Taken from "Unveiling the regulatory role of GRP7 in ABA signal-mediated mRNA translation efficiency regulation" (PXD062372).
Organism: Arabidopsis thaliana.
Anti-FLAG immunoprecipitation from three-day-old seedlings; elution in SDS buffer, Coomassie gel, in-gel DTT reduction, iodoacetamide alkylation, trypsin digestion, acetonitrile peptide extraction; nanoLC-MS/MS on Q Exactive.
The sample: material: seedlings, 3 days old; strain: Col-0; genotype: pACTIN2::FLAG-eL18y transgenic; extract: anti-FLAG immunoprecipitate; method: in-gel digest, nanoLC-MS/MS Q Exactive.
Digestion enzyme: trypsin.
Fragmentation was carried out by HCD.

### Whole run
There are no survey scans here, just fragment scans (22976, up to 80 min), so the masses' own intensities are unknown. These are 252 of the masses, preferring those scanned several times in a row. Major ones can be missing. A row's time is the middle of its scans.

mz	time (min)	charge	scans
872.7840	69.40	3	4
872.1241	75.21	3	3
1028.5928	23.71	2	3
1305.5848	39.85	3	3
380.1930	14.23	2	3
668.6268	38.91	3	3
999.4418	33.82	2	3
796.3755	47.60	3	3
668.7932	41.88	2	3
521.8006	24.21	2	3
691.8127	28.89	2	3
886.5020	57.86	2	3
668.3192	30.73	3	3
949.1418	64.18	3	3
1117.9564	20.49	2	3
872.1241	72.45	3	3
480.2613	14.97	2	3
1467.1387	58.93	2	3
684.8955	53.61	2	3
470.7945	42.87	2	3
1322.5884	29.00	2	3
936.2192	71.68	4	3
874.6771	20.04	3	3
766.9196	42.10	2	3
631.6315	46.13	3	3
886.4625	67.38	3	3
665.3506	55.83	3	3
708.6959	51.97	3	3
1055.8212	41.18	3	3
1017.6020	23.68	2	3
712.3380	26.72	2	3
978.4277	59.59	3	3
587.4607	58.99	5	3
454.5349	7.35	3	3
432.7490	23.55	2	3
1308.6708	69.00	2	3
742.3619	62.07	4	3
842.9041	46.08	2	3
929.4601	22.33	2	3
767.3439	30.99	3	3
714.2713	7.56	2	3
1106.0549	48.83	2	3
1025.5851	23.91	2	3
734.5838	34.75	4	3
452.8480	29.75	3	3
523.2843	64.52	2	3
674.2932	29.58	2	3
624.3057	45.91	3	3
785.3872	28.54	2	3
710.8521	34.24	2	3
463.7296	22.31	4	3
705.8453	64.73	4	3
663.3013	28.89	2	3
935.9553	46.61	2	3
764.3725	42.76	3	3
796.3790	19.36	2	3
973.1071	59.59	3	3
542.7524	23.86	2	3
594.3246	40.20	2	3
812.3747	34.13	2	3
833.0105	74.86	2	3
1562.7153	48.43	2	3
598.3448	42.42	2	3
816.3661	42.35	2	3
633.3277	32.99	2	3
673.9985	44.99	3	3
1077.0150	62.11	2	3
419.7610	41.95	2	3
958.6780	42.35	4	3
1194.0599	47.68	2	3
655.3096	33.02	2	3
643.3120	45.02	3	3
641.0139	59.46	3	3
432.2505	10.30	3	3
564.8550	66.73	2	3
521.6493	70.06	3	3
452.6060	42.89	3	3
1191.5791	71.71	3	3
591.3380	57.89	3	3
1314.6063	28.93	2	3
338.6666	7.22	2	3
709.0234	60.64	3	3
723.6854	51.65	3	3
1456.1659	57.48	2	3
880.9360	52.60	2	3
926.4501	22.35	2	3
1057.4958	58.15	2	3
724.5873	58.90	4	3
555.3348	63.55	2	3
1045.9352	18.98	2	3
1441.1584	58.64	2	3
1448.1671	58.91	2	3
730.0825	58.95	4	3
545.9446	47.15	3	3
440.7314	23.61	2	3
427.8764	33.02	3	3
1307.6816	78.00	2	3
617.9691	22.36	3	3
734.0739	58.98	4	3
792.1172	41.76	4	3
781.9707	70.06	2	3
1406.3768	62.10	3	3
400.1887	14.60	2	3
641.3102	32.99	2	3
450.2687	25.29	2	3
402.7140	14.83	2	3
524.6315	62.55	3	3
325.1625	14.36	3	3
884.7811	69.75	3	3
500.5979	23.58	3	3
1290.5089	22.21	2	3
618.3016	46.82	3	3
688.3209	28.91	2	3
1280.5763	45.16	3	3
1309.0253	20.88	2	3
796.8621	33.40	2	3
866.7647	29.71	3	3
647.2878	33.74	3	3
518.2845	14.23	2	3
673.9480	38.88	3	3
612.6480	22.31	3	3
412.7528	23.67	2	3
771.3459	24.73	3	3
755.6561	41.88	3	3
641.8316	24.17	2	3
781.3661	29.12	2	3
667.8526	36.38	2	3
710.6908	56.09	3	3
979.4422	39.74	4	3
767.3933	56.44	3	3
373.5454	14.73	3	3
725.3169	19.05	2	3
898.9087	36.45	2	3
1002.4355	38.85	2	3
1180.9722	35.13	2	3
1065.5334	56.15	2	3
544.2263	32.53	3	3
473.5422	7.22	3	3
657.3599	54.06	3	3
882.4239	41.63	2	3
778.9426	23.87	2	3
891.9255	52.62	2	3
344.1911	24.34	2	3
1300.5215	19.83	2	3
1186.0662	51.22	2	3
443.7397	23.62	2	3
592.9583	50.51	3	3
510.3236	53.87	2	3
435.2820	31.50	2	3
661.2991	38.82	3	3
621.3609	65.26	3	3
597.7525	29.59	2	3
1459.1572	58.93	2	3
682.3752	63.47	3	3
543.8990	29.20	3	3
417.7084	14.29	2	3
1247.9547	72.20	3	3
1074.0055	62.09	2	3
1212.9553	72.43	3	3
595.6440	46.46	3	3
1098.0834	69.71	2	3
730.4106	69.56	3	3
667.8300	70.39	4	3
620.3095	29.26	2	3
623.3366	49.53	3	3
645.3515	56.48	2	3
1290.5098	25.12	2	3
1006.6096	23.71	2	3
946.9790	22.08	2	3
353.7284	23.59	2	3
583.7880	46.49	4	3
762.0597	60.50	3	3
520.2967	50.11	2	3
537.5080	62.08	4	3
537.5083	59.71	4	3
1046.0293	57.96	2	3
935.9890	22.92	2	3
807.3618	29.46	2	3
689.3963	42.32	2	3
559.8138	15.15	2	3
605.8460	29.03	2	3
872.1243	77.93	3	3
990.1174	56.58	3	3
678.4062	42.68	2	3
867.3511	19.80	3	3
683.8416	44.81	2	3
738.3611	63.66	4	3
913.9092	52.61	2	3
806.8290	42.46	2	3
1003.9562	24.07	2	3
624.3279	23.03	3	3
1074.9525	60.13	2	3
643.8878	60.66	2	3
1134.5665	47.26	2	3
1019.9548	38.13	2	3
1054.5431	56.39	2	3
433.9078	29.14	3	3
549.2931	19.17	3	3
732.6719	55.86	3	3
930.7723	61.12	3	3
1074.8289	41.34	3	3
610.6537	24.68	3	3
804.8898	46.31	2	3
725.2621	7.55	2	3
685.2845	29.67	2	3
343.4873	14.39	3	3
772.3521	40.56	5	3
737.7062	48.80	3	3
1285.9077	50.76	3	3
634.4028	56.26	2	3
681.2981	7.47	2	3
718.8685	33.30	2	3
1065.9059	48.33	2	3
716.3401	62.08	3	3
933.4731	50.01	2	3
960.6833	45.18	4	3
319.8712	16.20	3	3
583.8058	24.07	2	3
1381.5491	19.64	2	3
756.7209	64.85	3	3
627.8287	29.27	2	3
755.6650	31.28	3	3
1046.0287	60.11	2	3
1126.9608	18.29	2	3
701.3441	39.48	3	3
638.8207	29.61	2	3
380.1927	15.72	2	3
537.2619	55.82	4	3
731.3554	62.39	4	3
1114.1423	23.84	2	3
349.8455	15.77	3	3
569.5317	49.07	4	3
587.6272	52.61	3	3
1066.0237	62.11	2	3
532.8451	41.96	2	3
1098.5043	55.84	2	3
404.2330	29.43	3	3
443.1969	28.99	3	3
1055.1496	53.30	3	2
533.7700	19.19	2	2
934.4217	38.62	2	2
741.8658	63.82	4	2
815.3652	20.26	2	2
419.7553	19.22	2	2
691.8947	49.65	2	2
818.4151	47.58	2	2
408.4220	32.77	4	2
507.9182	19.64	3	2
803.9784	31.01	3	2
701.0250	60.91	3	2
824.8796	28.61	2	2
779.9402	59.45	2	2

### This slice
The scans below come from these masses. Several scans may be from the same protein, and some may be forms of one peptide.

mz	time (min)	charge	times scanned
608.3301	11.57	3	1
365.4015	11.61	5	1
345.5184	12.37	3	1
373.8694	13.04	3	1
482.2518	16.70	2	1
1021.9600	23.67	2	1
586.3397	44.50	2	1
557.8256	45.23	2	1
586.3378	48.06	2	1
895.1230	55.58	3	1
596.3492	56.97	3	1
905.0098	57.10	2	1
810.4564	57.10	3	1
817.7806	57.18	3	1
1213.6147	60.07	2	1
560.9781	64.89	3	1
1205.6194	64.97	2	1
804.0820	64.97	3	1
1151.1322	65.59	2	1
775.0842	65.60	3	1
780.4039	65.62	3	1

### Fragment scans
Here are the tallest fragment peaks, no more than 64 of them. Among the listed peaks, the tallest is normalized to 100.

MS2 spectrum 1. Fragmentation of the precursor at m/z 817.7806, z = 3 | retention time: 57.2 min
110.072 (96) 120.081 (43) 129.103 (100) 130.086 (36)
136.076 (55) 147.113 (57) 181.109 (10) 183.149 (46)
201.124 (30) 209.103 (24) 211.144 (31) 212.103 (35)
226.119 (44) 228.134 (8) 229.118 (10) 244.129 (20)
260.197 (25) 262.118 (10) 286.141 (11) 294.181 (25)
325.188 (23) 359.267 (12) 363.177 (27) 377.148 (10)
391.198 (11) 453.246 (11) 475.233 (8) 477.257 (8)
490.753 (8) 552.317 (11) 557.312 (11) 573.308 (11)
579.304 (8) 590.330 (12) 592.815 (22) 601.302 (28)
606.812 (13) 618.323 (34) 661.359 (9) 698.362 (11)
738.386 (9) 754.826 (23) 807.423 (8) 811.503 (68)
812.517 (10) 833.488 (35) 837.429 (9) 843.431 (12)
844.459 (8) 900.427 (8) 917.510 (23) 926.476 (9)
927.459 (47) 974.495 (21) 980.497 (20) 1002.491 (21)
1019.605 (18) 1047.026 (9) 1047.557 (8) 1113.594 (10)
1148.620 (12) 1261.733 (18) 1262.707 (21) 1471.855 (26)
Putative IDs: {"KDFNLPQHPLIESVPNLQVIK plus a sodium ion in place of a proton (+21.982 Da), site not determined": 0.90}
From: Small ribosomal subunit protein eS10y (RPS10B, Q9FFS8)
Identified fragments: Imm-H = 110.072, Imm-F = 120.081, y1-H2O = 129.103, y1-NH3 = 130.086, y1 = 147.113, internal-LP-CO = 183.149, internal-LP = 211.144, internal-PN = 212.103, b2-H2O = 226.119, internal-NL = 228.134, b2 = 244.129, y2 = 260.197, internal-FN = 262.118, internal-NLP = 325.188, y3 = 359.267, internal-PQH = 363.177, internal-DFN = 377.148, b3 = 391.198, internal-NLPQ = 453.246, b8^2 = 490.753, internal-PNLQV = 552.317, a5 = 590.330, b5-NH3 = 601.302, b5 = 618.323, b6-NH3 = 698.362, y7 = 811.503, b7 = 843.431, y16^2 = 917.510, b16^2 = 926.476, b17-NH3^2 = 974.495, b8 = 980.497, b18^2 = 1047.026, y10 = 1148.620, y11 = 1261.733, y13 = 1471.855

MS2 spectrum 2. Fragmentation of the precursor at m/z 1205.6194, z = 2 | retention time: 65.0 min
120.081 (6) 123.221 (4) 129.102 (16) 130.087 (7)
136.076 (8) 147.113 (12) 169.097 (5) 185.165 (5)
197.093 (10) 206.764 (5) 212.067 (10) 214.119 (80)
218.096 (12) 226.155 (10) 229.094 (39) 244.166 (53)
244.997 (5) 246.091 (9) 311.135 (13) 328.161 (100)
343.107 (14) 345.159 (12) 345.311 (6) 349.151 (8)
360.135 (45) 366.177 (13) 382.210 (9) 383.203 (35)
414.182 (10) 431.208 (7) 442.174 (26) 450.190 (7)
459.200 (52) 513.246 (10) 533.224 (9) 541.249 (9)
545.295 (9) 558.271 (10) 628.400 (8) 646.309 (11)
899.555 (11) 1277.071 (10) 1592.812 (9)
Putative IDs: {"VNNMVLFDQATYDKLLTEAPK": 0.90}
From: Small ribosomal subunit protein eS25w (RPS25E, Q9T029)
Identified fragments: Imm-F = 120.081, y1-H2O = 129.102, y1-NH3 = 130.087, Imm-Y = 136.076, y1 = 147.113, internal-AP = 169.097, b2-NH3 = 197.093, b2 = 214.119, internal-NM-CO = 218.096, y2-H2O = 226.155, internal-NN = 229.094, y2 = 244.166, internal-NM = 246.091, b3-NH3 = 311.135, b3 = 328.161, internal-NMV = 345.159, internal-NNM = 360.135, a4 = 431.208, b4-NH3 = 442.174, b4 = 459.200, b5-NH3 = 541.249, y5 = 545.295, b5 = 558.271, y8 = 899.555, y14 = 1592.812

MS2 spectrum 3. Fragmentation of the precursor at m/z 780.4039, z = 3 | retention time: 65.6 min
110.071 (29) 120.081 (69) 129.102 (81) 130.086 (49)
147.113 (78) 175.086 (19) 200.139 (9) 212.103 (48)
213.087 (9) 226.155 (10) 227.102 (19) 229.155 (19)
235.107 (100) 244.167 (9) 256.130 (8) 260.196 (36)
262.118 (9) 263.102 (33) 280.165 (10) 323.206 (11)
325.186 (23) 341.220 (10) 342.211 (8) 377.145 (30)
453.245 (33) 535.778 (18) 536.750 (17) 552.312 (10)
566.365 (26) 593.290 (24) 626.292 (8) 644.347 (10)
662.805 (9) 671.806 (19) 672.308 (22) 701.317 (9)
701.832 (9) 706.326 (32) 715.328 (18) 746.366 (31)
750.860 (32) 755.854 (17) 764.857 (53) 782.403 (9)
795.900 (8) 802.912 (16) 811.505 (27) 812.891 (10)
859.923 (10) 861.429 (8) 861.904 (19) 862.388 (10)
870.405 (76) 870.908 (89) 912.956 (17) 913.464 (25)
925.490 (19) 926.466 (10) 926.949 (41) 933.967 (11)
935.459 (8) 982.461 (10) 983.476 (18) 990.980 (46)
Relative to scan 1, the neutral mass is about 112.13 Da lighter. The peaks in common include that scan's y1, y2 and y7. Shifted by that mass, divided by the ion's charge: scan 1's b16^2 to 870.405 (b15^2 here), b18^2 to 990.980 (b17^2 here).
Putative IDs: {"DFNLPQHPLIESVPNLQVIK and a calcium ion in place of two protons (+37.947 Da), position not fixed by the fragments": 0.90}
From: Small ribosomal subunit protein eS10y (RPS10B, Q9FFS8)
Identified fragments: Imm-H = 110.071, Imm-F = 120.081, y1-H2O = 129.102, y1-NH3 = 130.086, y1 = 147.113, internal-PN = 212.103, a2 = 235.107, y4^2 = 244.167, y2 = 260.196, internal-FN = 262.118, b2 = 263.102, internal-NLP = 325.186, internal-LQV = 341.220, b3 = 377.145, internal-NLPQ = 453.245, internal-PNLQV = 552.312, b11-H2O^2 = 662.805, b11^2 = 671.806, b11^2+i = 672.308, b12-H2O^2 = 706.326, b13-H2O^2 = 755.854, b13^2 = 764.857, y7 = 811.505, b15^2 = 870.405, b15^2+i = 870.908, y16^2 = 925.490, b16^2 = 926.949, b17-NH3^2 = 982.461, b17^2 = 990.980

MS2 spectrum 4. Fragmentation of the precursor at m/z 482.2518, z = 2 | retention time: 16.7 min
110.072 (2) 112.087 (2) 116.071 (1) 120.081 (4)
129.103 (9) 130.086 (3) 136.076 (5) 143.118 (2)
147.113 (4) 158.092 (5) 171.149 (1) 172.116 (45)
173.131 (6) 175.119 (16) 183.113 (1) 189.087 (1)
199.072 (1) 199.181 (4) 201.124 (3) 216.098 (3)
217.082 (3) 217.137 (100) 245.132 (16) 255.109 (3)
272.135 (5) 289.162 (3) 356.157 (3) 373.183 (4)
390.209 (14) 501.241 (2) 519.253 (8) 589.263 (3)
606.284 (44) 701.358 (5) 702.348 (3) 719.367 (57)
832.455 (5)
Putative IDs: {"MIISETNR": 0.99}
From: Small ribosomal subunit protein eS10y (RPS10B, Q9FFS8)
Identified fragments: Imm-R-NH3 = 112.087, y1-NH3 = 158.092, y1 = 175.119, internal-IS-H2O = 183.113, internal-SE-CO = 189.087, internal-SE-H2O = 199.072, internal-IS = 201.124, internal-TN = 216.098, internal-SE = 217.082, a2 = 217.137, b2 = 245.132, y2-NH3 = 272.135, y2 = 289.162, y3-NH3 = 373.183, y3 = 390.209, y4-H2O = 501.241, y4 = 519.253, y5-NH3 = 589.263, y5 = 606.284, y6-H2O = 701.358, y6-NH3 = 702.348, y6 = 719.367, y7 = 832.455

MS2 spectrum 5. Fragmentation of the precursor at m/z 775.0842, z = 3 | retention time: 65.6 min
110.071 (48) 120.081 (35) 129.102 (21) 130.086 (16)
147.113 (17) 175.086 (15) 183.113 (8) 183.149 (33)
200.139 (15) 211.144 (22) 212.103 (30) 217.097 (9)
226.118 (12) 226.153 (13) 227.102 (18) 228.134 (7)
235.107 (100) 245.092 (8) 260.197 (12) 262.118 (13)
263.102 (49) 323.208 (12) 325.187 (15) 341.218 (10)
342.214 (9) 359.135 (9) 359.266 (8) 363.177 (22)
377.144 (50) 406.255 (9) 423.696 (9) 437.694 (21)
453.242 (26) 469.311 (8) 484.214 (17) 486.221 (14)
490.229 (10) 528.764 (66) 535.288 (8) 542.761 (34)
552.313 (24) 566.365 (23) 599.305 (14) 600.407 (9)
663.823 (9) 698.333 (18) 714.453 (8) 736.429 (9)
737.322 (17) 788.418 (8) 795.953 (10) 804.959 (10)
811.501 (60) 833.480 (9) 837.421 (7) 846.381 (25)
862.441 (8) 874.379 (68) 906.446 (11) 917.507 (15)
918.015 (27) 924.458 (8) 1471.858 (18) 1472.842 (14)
Putative IDs: unassigned

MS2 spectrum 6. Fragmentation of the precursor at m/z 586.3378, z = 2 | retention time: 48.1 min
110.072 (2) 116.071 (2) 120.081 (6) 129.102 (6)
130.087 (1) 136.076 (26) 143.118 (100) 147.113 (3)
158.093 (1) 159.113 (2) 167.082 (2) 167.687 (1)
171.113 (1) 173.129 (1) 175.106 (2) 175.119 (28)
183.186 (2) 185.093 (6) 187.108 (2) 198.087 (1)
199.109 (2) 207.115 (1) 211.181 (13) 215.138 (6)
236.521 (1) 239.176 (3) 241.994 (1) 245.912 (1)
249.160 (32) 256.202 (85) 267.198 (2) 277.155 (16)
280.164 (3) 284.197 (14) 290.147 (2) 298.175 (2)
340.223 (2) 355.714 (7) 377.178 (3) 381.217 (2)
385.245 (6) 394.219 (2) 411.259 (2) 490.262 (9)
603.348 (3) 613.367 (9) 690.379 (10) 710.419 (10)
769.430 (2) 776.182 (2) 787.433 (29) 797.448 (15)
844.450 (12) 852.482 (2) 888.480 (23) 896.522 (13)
Putative IDs: {"[Carbamidomethyl]-LITPSILSDR": 0.90}
From: Small ribosomal subunit protein eS25w (RPS25E, Q9T029) (or a close relative)
Identified fragments: a1 = 143.118, y1-NH3 = 158.093, internal-PS-H2O = 167.082, b1 = 171.113, y1 = 175.119, internal-PS = 185.093, internal-TP = 199.109, internal-IT = 215.138, a2 = 256.202, internal-PSI-H2O = 280.164, b2 = 284.197, y2 = 290.147, internal-PSI = 298.175, y3 = 377.178, b3 = 385.245, y7^2 = 394.219, internal-PSIL = 411.259, y4 = 490.262, y5 = 603.348, y6 = 690.379, y7 = 787.433, y8 = 888.480

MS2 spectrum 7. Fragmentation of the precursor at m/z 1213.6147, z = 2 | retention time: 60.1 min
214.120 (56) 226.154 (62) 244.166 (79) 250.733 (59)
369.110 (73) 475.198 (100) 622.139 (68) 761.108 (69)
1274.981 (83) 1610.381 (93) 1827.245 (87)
Compared with scan 2, the neutral mass is about 15.99 Da heavier. The peaks in common include scan 2's b2 and y2. Moved by the same mass: scan 2's b4 to 475.198.
Putative IDs: {"VNNM[Oxidation]VLFDQATYDKLLTEAPK": 0.60}
From: Small ribosomal subunit protein eS25w (RPS25E, Q9T029), if the peptide is right
Identified fragments: b2 = 214.120, y2-H2O = 226.154, y2 = 244.166, b4 = 475.198

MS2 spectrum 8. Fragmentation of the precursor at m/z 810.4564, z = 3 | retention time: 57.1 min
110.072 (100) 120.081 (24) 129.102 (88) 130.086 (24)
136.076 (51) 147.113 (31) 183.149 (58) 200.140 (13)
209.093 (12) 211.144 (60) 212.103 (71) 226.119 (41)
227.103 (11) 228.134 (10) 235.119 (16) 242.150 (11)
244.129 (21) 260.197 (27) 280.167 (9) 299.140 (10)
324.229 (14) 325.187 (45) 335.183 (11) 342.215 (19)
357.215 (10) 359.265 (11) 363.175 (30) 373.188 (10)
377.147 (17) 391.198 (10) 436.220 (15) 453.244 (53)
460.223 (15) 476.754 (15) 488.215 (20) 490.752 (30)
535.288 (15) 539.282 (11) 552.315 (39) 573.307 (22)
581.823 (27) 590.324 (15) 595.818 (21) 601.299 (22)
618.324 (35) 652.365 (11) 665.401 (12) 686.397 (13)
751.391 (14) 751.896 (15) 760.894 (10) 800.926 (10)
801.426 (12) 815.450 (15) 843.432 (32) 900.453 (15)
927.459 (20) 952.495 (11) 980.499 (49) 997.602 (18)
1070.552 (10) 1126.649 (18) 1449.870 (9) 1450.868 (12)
Relative to scan 1, this peptide measures about 21.97 Da lighter. The peaks in common include that scan's b3, b5, b7, b8, b8^2, y1, y2 and y3. Moved by the same mass: that scan's y10 to 1126.649, y13 to 1449.870.
Putative IDs: {"KDFNLPQHPLIESVPNLQVIK": 0.99}
From: Small ribosomal subunit protein eS10y (RPS10B, Q9FFS8)
Identified fragments: Imm-H = 110.072, Imm-F = 120.081, y1-H2O = 129.102, y1-NH3 = 130.086, y1 = 147.113, internal-LP-CO = 183.149, internal-NL-CO = 200.140, internal-LP = 211.144, internal-PN = 212.103, b2-H2O = 226.119, b2-NH3 = 227.103, internal-NL = 228.134, internal-HP = 235.119, internal-LQ = 242.150, b2 = 244.129, y2 = 260.197, internal-PLI = 324.229, internal-NLP = 325.187, y3 = 359.265, internal-PQH = 363.175, b3-H2O = 373.188, internal-DFN = 377.147, b3 = 391.198, internal-NLPQ = 453.244, b4-NH3 = 488.215, b8^2 = 490.752, b9^2 = 539.282, internal-PNLQV = 552.315, b10^2 = 595.818, b5-NH3 = 601.299, b5 = 618.324, b11^2 = 652.365, internal-PNLQVI = 665.401, internal-PQHPLI = 686.397, b13-H2O^2 = 751.391, b13-NH3^2 = 751.896, b14-H2O^2 = 800.926, b14-NH3^2 = 801.426, b7 = 843.432, a8 = 952.495, b8 = 980.499, y9 = 997.602, y10 = 1126.649, y13 = 1449.870, y13+i = 1450.868

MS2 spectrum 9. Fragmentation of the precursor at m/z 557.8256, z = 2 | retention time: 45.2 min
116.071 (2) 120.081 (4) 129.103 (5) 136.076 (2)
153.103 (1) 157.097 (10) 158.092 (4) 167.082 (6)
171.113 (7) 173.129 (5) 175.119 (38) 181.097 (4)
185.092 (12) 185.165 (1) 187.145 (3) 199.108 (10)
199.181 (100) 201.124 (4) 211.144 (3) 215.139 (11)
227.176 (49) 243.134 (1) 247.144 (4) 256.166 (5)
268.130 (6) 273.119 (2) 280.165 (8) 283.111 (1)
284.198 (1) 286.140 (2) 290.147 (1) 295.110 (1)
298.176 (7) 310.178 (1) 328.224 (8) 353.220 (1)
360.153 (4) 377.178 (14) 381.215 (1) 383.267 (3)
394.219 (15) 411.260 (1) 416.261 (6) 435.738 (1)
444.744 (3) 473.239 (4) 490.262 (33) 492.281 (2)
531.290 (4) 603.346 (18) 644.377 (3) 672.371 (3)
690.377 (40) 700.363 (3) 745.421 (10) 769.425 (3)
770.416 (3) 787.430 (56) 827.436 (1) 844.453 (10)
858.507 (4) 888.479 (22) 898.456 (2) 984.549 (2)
Against scan 6, this peptide measures about 57.02 Da lighter. Shared peaks include scan 6's y2, y3, y4, y5, y6, y7, y7^2 and y8. Shifted by that mass: scan 6's b2 to 227.176, b3 to 328.224.
Putative IDs: {"LITPSILSDR": 0.99}
From: Small ribosomal subunit protein eS25w (RPS25E, Q9T029) (or a close relative)
Identified fragments: internal-PS-CO = 157.097, y1-NH3 = 158.092, internal-PS-H2O = 167.082, internal-TP-CO = 171.113, internal-SI-CO = 173.129, y1 = 175.119, internal-TP-H2O = 181.097, internal-PS = 185.092, internal-IT-CO = 187.145, internal-TP = 199.108, a2 = 199.181, internal-SI = 201.124, internal-IT = 215.139, b2 = 227.176, internal-TPS-H2O = 268.130, y2-NH3 = 273.119, internal-PSI-H2O = 280.165, internal-TPS = 286.140, y2 = 290.147, internal-PSI = 298.176, b3 = 328.224, y3-NH3 = 360.153, y3 = 377.178, y7^2 = 394.219, internal-PSIL = 411.260, y8-H2O^2 = 435.738, y8^2 = 444.744, y4-NH3 = 473.239, y4 = 490.262, y9-H2O^2 = 492.281, y5 = 603.346, y6-H2O = 672.371, y6 = 690.377, y7-H2O = 769.425, y7 = 787.430, y8 = 888.479

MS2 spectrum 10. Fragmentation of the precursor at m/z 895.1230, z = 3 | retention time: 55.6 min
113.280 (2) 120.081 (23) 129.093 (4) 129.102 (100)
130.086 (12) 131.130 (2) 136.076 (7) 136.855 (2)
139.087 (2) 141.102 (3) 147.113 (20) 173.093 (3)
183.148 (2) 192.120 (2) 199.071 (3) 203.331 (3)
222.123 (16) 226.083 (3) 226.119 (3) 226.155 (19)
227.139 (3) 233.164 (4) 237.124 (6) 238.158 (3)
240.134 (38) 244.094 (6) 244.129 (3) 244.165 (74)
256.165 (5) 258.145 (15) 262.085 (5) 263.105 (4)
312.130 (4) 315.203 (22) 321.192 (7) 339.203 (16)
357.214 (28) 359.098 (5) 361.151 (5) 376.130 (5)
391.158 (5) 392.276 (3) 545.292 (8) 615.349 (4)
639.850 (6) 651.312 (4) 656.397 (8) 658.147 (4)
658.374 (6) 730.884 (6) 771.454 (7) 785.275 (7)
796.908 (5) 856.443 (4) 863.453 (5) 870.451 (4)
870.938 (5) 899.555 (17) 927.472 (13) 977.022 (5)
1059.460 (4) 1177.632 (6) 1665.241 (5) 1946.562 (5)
Against scan 2, this peptide measures about 273.12 Da heavier. Shared peaks include that scan's y1, y2, y5 and y8.
Putative IDs: {"EKVNNM[Oxidation]VLFDQATYDKLLTEAPK": 0.99}
From: Small ribosomal subunit protein eS25w (RPS25E, Q9T029)
Identified fragments: Imm-F = 120.081, y1-H2O = 129.102, y1-NH3 = 130.086, Imm-Y = 136.076, y1 = 147.113, internal-AT = 173.093, y2-H2O = 226.155, y2-NH3 = 227.139, b2-H2O = 240.134, internal-DQ = 244.094, internal-DK = 244.129, y2 = 244.165, b2 = 258.145, internal-NM[Oxidation] = 262.085, internal-FD = 263.105, y3 = 315.203, b3-H2O = 339.203, b3 = 357.214, internal-NM[Oxidation]V = 361.151, internal-NNM[Oxidation] = 376.130, internal-FDQ = 391.158, y5 = 545.292, y11^2 = 639.850, y6 = 658.374, y13-NH3^2 = 730.884, y7 = 771.454, y14^2 = 796.908, y15^2 = 870.451, y8 = 899.555

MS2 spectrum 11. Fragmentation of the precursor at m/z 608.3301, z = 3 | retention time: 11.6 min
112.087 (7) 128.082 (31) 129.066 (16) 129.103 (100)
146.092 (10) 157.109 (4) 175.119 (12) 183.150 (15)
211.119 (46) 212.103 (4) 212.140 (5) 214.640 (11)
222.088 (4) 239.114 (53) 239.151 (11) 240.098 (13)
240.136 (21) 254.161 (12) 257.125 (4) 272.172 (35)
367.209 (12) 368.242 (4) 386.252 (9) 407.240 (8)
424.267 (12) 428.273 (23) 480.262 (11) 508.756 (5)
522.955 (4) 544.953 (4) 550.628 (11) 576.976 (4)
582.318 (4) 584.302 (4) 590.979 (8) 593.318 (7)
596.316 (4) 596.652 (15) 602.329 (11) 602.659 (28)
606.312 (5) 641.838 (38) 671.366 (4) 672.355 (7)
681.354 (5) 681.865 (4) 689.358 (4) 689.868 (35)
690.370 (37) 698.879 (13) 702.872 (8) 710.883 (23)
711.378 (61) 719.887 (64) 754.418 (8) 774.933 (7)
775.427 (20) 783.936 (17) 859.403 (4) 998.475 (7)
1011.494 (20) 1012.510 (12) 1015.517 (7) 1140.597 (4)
Putative IDs: {"QQKPLGRPFGGGGDRPR": 0.90}
From: Small ribosomal subunit protein eS10y (RPS10B, Q9FFS8)
Identified fragments: Imm-R-NH3 = 112.087, y1-H2O = 157.109, y1 = 175.119, y3^2 = 214.640, b2-H2O = 239.114, b2-NH3 = 240.098, y2-H2O = 254.161, b2 = 257.125, y2 = 272.172, b3-H2O = 367.209, internal-PLGR = 424.267, y3 = 428.273, y14^3 = 480.262, y15^3 = 522.955, y5-H2O = 582.318, prec-H2O^3 = 602.329, prec-NH3^3 = 602.659, y12-NH3^2 = 606.312, y13^2 = 671.366, b14-H2O^2 = 689.358, y14-H2O^2 = 710.883, y14-NH3^2 = 711.378, y14^2 = 719.887, y15-H2O^2 = 774.933, y15-NH3^2 = 775.427, y15^2 = 783.936, y10-NH3 = 998.475, y10 = 1015.517

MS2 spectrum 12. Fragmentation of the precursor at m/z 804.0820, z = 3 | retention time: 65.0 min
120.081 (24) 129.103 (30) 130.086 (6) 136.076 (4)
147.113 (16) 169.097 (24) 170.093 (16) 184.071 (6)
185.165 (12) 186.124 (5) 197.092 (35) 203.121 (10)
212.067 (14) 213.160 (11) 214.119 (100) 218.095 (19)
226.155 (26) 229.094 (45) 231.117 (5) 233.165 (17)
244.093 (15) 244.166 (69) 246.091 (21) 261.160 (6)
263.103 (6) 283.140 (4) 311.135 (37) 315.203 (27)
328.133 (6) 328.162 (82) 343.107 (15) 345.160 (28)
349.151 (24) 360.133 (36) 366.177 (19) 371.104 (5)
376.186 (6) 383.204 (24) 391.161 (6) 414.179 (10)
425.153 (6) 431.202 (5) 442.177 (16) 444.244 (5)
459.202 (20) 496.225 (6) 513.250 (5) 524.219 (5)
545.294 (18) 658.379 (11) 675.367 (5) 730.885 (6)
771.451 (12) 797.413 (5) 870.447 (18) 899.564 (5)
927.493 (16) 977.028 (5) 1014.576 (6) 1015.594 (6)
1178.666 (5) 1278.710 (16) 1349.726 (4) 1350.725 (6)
Same neutral mass as scan 2, at another charge and at about the same time. Shared peaks include that scan's b2, b3, b4, y1, y2, y5 and y8.
Putative IDs: {"VNNMVLFDQATYDKLLTEAPK": 0.99}
From: Small ribosomal subunit protein eS25w (RPS25E, Q9T029)
Identified fragments: Imm-F = 120.081, y1-H2O = 129.103, y1-NH3 = 130.086, Imm-Y = 136.076, y1 = 147.113, internal-AP = 169.097, internal-VL-CO = 185.165, a2 = 186.124, b2-NH3 = 197.092, internal-MV-CO = 203.121, internal-VL = 213.160, b2 = 214.119, internal-NM-CO = 218.095, y2-H2O = 226.155, internal-NN = 229.094, internal-MV = 231.117, internal-LF-CO = 233.165, internal-DQ = 244.093, y2 = 244.166, internal-NM = 246.091, internal-LF = 261.160, internal-FD = 263.103, b3-NH3 = 311.135, y3 = 315.203, b3 = 328.162, internal-NMV = 345.160, internal-NNM = 360.133, internal-LFD = 376.186, internal-FDQ = 391.161, b4-NH3 = 442.177, y4 = 444.244, b4 = 459.202, y5 = 545.294, y6 = 658.379, y12^2 = 675.367, y13-NH3^2 = 730.885, y7 = 771.451, y15^2 = 870.447, y8 = 899.564, y9 = 1014.576, y11 = 1278.710, y12 = 1349.726, y12+i = 1350.725

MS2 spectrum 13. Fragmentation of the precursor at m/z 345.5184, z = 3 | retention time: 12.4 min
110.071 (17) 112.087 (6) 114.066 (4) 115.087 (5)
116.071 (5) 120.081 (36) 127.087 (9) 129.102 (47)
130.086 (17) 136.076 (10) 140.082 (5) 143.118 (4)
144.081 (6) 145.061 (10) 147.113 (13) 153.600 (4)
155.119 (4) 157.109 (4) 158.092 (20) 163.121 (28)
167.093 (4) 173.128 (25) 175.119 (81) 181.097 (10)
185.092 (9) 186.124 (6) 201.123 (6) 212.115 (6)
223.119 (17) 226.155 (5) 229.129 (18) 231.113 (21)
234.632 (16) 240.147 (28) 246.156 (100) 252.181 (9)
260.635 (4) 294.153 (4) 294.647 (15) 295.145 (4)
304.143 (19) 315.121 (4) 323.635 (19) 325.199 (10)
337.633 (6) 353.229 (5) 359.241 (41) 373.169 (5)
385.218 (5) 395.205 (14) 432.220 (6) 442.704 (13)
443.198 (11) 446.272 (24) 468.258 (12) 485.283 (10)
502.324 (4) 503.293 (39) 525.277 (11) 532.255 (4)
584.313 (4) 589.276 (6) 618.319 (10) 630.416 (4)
Putative IDs: {"M[Oxidation]RIN[Deamidated]GSLAR": 0.99}
From: Small ribosomal subunit protein eS25w (RPS25E, Q9T029) (or a close relative)
Identified fragments: Imm-R-NH3 = 112.087, internal-GS = 145.061, y1-H2O = 157.109, y1-NH3 = 158.092, internal-SL-CO = 173.128, y1 = 175.119, internal-SL = 201.123, y2-NH3 = 229.129, b2-CH4SO = 240.147, y2 = 246.156, b5^2 = 295.145, b2 = 304.143, b3-CH4SO = 353.229, y3 = 359.241, internal-IN[Deamidated]GS = 373.169, internal-RIN[Deamidated] = 385.218, y4 = 446.272, b4-CH4SO = 468.258, y5-H2O = 485.283, y5 = 503.293, b5-CH4SO = 525.277, b4 = 532.255, b5 = 589.276, y6 = 618.319

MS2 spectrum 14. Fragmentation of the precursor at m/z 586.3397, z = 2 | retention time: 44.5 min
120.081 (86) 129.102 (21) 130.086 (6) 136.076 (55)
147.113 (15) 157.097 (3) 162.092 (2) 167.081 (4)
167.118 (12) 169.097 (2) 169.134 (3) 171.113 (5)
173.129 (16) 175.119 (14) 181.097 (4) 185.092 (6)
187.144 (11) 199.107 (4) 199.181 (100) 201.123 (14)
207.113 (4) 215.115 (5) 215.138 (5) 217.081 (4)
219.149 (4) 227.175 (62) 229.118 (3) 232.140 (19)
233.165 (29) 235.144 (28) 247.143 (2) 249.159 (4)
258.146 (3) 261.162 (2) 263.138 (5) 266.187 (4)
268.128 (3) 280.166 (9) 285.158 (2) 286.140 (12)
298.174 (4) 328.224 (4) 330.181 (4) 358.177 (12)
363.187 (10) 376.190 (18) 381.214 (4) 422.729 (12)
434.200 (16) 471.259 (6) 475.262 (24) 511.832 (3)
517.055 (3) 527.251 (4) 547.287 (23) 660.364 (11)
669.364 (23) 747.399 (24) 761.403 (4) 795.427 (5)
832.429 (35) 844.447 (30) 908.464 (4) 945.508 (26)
Against scan 9, the neutral mass is about 57.03 Da heavier. The peaks in common include that scan's b2, b3 and y1. Shifted by that mass: scan 9's y3 to 434.200, y4 to 547.287, y5 to 660.364, y6 to 747.399, y7 to 844.447.
Putative IDs: {"LITPSILSD[Carbamidomethyl]R": 0.65}
From: Small ribosomal subunit protein eS25w (RPS25E, Q9T029) (or a close relative), if the peptide is right
Identified fragments: y1 = 175.119, a2 = 199.181, b2 = 227.175, internal-TPS-H2O = 268.128, internal-PSI-H2O = 280.166, internal-TPS = 286.140, internal-PSI = 298.174, b3 = 328.224, y7^2 = 422.729, y3 = 434.200, y4 = 547.287, y5 = 660.364, y6 = 747.399, y7 = 844.447, y8 = 945.508

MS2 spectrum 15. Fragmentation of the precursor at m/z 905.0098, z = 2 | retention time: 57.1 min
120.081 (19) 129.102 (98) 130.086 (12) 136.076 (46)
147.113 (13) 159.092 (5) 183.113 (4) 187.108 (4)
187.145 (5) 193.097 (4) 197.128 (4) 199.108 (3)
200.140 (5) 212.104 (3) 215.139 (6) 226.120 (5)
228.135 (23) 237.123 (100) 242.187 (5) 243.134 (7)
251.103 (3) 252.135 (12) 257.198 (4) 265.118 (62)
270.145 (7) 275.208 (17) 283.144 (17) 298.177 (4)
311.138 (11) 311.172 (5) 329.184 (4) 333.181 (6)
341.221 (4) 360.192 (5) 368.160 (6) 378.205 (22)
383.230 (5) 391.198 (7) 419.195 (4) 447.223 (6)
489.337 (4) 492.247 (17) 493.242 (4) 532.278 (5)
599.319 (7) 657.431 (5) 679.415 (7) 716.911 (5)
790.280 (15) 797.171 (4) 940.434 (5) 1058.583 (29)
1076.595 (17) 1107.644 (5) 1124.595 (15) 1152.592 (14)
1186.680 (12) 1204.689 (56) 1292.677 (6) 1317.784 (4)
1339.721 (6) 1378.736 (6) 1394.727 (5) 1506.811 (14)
Putative IDs: {"TYLNLPSEIVPATLKK with a sodium ion in place of a proton (+21.982 Da); the site is not settled": 0.90}
From: Small ribosomal subunit protein eS10y (RPS10B, Q9FFS8)
Identified fragments: y1-H2O = 129.102, y1-NH3 = 130.086, Imm-Y = 136.076, y1 = 147.113, internal-TL-CO = 187.145, internal-VP = 197.128, internal-LN-CO = 200.140, internal-TL = 215.139, internal-LN = 228.135, a2 = 237.123, internal-LK = 242.187, internal-PAT-H2O = 252.135, y2-H2O = 257.198, b2 = 265.118, internal-PAT = 270.145, y2 = 275.208, internal-LPS = 298.177, internal-LNL = 341.221, b3-H2O = 360.192, b3 = 378.205, internal-PATL = 383.230, internal-YLN = 391.198, y4 = 489.337, b4 = 492.247, y6 = 657.431, b8 = 940.434, y10 = 1107.644, a10 = 1124.595, b10 = 1152.592, y11-H2O = 1186.680, y11 = 1204.689, y12 = 1317.784

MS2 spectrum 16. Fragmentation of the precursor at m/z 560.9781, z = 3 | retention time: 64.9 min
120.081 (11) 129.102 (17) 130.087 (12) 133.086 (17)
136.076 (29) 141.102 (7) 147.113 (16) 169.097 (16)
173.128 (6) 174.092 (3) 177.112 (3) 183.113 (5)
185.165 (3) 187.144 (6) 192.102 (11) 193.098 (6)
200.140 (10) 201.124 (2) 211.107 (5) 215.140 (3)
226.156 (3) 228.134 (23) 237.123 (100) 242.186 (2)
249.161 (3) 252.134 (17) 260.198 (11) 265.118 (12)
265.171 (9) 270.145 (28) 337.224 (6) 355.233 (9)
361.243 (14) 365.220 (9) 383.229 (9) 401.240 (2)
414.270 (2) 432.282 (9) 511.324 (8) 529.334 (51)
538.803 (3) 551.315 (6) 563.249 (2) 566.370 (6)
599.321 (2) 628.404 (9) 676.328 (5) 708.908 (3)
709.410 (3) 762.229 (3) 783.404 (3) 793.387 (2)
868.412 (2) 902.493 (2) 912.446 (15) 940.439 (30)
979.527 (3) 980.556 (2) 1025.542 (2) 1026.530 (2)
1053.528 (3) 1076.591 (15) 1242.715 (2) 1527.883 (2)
Against scan 15, this peptide measures about 128.09 Da lighter. The peaks in common include that scan's b2, b8 and y1. Moved by the same mass: scan 15's y4 to 361.243 (y3 here), y6 to 529.334 (y5 here), y11 to 1076.591 (y10 here).
Putative IDs: {"TYLNLPSEIVPATLK with a sodium ion in place of a proton (+21.982 Da) (unlocalised)": 0.90}
From: Small ribosomal subunit protein eS10y (RPS10B, Q9FFS8)
Identified fragments: y1-H2O = 129.102, y1-NH3 = 130.087, Imm-Y = 136.076, internal-PA-CO = 141.102, y1 = 147.113, internal-PA = 169.097, internal-TL-CO = 187.144, internal-LN-CO = 200.140, internal-TL = 215.140, internal-LN = 228.134, a2 = 237.123, y2-H2O = 242.186, internal-PAT-H2O = 252.134, y2 = 260.198, b2 = 265.118, y5^2 = 265.171, internal-PAT = 270.145, y3 = 361.243, internal-PATL = 383.229, y4-H2O = 414.270, y4 = 432.282, y5-H2O = 511.324, y5 = 529.334, y10^2 = 538.803, y6 = 628.404, y13^2 = 708.908, y13^2+i = 709.410, a8 = 912.446, b8 = 940.439, b9 = 1053.528, y10 = 1076.591

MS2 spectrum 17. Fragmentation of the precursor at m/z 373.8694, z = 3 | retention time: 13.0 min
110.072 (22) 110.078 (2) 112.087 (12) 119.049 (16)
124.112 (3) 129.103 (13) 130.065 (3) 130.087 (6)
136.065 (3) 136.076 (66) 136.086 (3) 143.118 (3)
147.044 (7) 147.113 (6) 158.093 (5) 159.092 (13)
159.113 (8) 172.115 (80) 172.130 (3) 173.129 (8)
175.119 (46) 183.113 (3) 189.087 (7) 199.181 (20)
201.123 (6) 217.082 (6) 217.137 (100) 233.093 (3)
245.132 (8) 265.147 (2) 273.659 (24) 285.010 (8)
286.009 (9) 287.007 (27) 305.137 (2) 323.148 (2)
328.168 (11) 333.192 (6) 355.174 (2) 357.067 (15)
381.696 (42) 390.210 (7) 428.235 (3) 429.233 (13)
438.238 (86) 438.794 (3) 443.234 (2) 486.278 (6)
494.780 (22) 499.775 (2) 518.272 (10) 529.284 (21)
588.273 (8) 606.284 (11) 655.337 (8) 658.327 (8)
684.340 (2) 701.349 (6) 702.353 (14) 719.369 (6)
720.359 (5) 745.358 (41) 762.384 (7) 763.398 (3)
Relative to scan 4, this peptide measures about 156.10 Da heavier. The peaks in common include that scan's b2 and y1. Shifted by that mass: scan 4's y5 to 762.384 (y6 here).
Putative IDs: {"MIISETNRR": 0.99}
From: Small ribosomal subunit protein eS10y (RPS10B, Q9FFS8)
Identified fragments: Imm-R-NH3 = 112.087, y1-NH3 = 158.093, internal-IS-CO = 173.129, y1 = 175.119, internal-IS-H2O = 183.113, internal-SE-CO = 189.087, internal-IS = 201.123, internal-SE = 217.082, a2 = 217.137, b2 = 245.132, y4-NH3^2 = 265.147, y4^2 = 273.659, y6^2 = 381.696, y3-NH3 = 428.235, y7-H2O^2 = 429.233, y7^2 = 438.238, y8^2 = 494.780, y4-NH3 = 529.284, y5-NH3 = 658.327, y6-NH3 = 745.358, y6 = 762.384

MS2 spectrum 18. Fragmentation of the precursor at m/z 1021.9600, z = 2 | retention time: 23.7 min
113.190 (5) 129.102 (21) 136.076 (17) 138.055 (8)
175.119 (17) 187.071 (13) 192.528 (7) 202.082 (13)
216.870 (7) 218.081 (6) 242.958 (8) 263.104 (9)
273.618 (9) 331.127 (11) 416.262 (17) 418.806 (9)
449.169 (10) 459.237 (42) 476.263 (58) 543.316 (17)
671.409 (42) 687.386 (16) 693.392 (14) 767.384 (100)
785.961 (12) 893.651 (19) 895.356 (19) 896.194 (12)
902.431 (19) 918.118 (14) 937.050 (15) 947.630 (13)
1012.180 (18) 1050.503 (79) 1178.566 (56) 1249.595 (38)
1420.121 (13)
Putative IDs: {"SGGEYGDKAGAPADYQPGFR": 0.90}
From: Small ribosomal subunit protein eS10y (RPS10B, Q9FFS8)
Identified fragments: Imm-Y = 136.076, y1 = 175.119, internal-GE = 187.071, b3 = 202.082, b4 = 331.127, y4-NH3 = 459.237, y4 = 476.263, y6 = 767.384, y9 = 1050.503, y11 = 1178.566, y12 = 1249.595

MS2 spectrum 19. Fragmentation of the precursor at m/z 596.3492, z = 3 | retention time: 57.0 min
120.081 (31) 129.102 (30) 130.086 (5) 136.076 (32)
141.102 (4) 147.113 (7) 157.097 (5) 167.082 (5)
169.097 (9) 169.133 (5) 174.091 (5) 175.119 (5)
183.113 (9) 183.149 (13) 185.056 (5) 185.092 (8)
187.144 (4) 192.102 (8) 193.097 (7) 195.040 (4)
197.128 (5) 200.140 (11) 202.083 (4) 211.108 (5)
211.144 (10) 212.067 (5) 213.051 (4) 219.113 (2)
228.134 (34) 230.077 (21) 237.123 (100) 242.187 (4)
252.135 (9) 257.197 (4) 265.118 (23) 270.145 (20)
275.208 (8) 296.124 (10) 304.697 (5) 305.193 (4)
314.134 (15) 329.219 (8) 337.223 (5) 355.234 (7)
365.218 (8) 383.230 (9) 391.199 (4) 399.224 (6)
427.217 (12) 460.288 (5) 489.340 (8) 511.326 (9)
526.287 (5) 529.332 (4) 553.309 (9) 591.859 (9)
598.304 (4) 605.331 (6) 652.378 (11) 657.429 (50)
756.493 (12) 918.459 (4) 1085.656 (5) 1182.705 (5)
Compared with scan 15, this peptide measures about 21.98 Da lighter. The peaks in common include that scan's b2, y1, y2, y4 and y6. Shifted by that mass: that scan's b8 to 918.459, y10 to 1085.656, y11 to 1182.705.
Putative IDs: {"TYLNLPSEIVPATLKK": 0.99}
From: Small ribosomal subunit protein eS10y (RPS10B, Q9FFS8)
Identified fragments: y1-H2O = 129.102, y1-NH3 = 130.086, Imm-Y = 136.076, y1 = 147.113, a2 = 237.123, internal-PAT-H2O = 252.135, y2-H2O = 257.197, b2 = 265.118, internal-PAT = 270.145, y2 = 275.208, internal-PSE-H2O = 296.124, internal-PSE = 314.134, y6^2 = 329.219, internal-PATL = 383.230, internal-YLN = 391.199, internal-LPSE = 427.217, y4 = 489.340, internal-PATLK = 511.326, internal-PSEIV = 526.287, y11^2 = 591.859, b5 = 605.331, y6 = 657.429, y7 = 756.493, b8 = 918.459, y10 = 1085.656, y11 = 1182.705

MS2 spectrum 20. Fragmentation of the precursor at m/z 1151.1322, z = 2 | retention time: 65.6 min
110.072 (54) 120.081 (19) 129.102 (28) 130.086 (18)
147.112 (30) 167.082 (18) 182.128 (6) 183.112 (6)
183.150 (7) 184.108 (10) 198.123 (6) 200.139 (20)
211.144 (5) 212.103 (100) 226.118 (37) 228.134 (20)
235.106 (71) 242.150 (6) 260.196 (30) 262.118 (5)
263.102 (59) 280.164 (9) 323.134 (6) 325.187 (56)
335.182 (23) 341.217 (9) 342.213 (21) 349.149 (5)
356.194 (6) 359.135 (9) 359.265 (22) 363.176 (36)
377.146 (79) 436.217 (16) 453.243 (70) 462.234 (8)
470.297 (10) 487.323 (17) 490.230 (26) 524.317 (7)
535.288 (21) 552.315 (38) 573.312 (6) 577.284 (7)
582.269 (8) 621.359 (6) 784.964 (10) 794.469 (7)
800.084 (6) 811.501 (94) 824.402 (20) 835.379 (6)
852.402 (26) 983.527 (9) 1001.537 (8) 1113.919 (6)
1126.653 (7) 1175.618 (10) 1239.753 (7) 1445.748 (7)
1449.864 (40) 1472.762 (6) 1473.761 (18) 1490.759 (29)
Compared with scan 3, this peptide measures about 37.94 Da lighter. Shared peaks include scan 3's b2, b3, y1, y2 and y7.
Putative IDs: {"DFNLPQHPLIESVPNLQVIK": 0.99}
From: Small ribosomal subunit protein eS10y (RPS10B, Q9FFS8)
Identified fragments: Imm-H = 110.072, Imm-F = 120.081, y1-H2O = 129.102, y1-NH3 = 130.086, y1 = 147.112, internal-LP-CO = 183.150, internal-PN-CO = 184.108, internal-PQ-CO = 198.123, internal-NL-CO = 200.139, internal-LP = 211.144, internal-PN = 212.103, internal-PQ = 226.118, internal-NL = 228.134, a2 = 235.106, internal-LQ = 242.150, y2 = 260.196, internal-FN = 262.118, b2 = 263.102, internal-NLP = 325.187, internal-LQV = 341.217, a3 = 349.149, internal-NLQ = 356.194, b3-H2O = 359.135, y3 = 359.265, internal-PQH = 363.176, b3 = 377.146, internal-NLPQ = 453.243, a4 = 462.234, y4-NH3 = 470.297, y4 = 487.323, b4 = 490.230, internal-PNLQV = 552.315, internal-PQHPL = 573.312, y14-H2O^2 = 784.964, y7-NH3 = 794.469, y7 = 811.501, a7 = 824.402, b7-NH3 = 835.379, b7 = 852.402, y10 = 1126.653, b10 = 1175.618, y13 = 1449.864, b13-H2O = 1472.762, b13 = 1490.759

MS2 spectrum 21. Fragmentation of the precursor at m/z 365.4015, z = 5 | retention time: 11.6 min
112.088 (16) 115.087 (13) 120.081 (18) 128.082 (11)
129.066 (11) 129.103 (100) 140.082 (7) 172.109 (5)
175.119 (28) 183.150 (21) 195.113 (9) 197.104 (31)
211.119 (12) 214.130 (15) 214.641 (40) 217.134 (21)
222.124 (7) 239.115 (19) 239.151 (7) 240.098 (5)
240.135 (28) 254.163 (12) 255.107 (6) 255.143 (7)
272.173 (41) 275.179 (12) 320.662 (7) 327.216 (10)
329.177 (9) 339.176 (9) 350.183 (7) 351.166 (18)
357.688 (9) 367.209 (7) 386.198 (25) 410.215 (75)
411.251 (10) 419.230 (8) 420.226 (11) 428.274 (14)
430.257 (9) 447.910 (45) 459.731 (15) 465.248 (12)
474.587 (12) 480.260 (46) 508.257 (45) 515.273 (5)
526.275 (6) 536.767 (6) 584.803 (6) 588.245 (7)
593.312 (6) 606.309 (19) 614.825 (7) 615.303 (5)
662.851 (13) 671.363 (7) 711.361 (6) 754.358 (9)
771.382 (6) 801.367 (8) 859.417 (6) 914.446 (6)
Same neutral mass as scan 11, at another charge and at about the same time. The peaks in common include scan 11's y1, y2, y3, y3^2, y13^2 and y14^3.
Putative IDs: {"QQKPLGRPFGGGGDRPR": 0.99}
From: Small ribosomal subunit protein eS10y (RPS10B, Q9FFS8)
Identified fragments: Imm-R-NH3 = 112.088, Imm-F = 120.081, y1 = 175.119, internal-GR = 214.130, y3^2 = 214.641, b2-H2O = 239.115, b2-NH3 = 240.098, y2-H2O = 254.163, y2-NH3 = 255.143, y2 = 272.173, y6-NH3^2 = 320.662, internal-LGR = 327.216, y6^2 = 329.177, y10^3 = 339.176, y7^2 = 357.688, b3-H2O = 367.209, y8^2 = 386.198, y12^3 = 410.215, y3-NH3 = 411.251, y3 = 428.274, y13^3 = 447.910, y9^2 = 459.731, b4-NH3 = 465.248, y14^3 = 480.260, y10^2 = 508.257, y4-NH3 = 526.275, y12-NH3^2 = 606.309, y12^2 = 614.825, y13-NH3^2 = 662.851, y13^2 = 671.363, y8-NH3 = 754.358, y8 = 771.382

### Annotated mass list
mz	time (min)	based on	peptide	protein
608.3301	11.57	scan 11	QQKPLGRPFGGGGDRPR	RPS10B
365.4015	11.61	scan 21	QQKPLGRPFGGGGDRPR	RPS10B
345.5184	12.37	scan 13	M[Oxidation]RIN[Deamidated]GSLAR	RPS25E (or a close relative)
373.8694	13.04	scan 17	MIISETNRR	RPS10B
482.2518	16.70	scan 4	MIISETNR	RPS10B
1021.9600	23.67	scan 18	SGGEYGDKAGAPADYQPGFR	RPS10B
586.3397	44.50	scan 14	LITPSILSD[Carbamidomethyl]R (uncertain)	RPS25E (or a close relative), if the peptide is right
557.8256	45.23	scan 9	LITPSILSDR	RPS25E (or a close relative)
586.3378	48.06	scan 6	[Carbamidomethyl]-LITPSILSDR	RPS25E (or a close relative)
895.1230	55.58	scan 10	EKVNNM[Oxidation]VLFDQATYDKLLTEAPK	RPS25E
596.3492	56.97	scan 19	TYLNLPSEIVPATLKK	RPS10B
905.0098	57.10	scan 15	TYLNLPSEIVPATLKK and a sodium ion in place of a proton (+21.982 Da), position not fixed by the fragments	RPS10B
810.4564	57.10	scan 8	KDFNLPQHPLIESVPNLQVIK	RPS10B
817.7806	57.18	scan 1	KDFNLPQHPLIESVPNLQVIK with a sodium ion in place of a proton (+21.982 Da); the site is not settled	RPS10B
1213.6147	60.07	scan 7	VNNM[Oxidation]VLFDQATYDKLLTEAPK (uncertain)	RPS25E, if the peptide is right
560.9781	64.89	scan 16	TYLNLPSEIVPATLK with a sodium ion in place of a proton (+21.982 Da); the site is not settled	RPS10B
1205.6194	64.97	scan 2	VNNMVLFDQATYDKLLTEAPK	RPS25E
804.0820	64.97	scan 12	VNNMVLFDQATYDKLLTEAPK	RPS25E
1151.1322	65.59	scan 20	DFNLPQHPLIESVPNLQVIK	RPS10B
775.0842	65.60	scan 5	unassigned	-
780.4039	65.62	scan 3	DFNLPQHPLIESVPNLQVIK with a calcium ion in place of two protons (+37.947 Da); the site is not settled	RPS10B

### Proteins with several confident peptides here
- Scans 1, 3, 4, 8, 11, 15, 16, 17, 18, 19, 20 and 21: 8 peptides of Small ribosomal subunit protein eS10y (RPS10B, Q9FFS8). These scans cover residues 1-9, 25-45, 79-111 and 134-153 of its 180 residues.
- Scans 2, 6, 9, 10, 12 and 13: 4 peptides of Small ribosomal subunit protein eS25w (RPS25E, Q9T029). These scans cover residues 35-57 and 60-78 of its 108 residues. 2 of the peptides could also come from a close relative. Scans 7 and 14 may belong here too.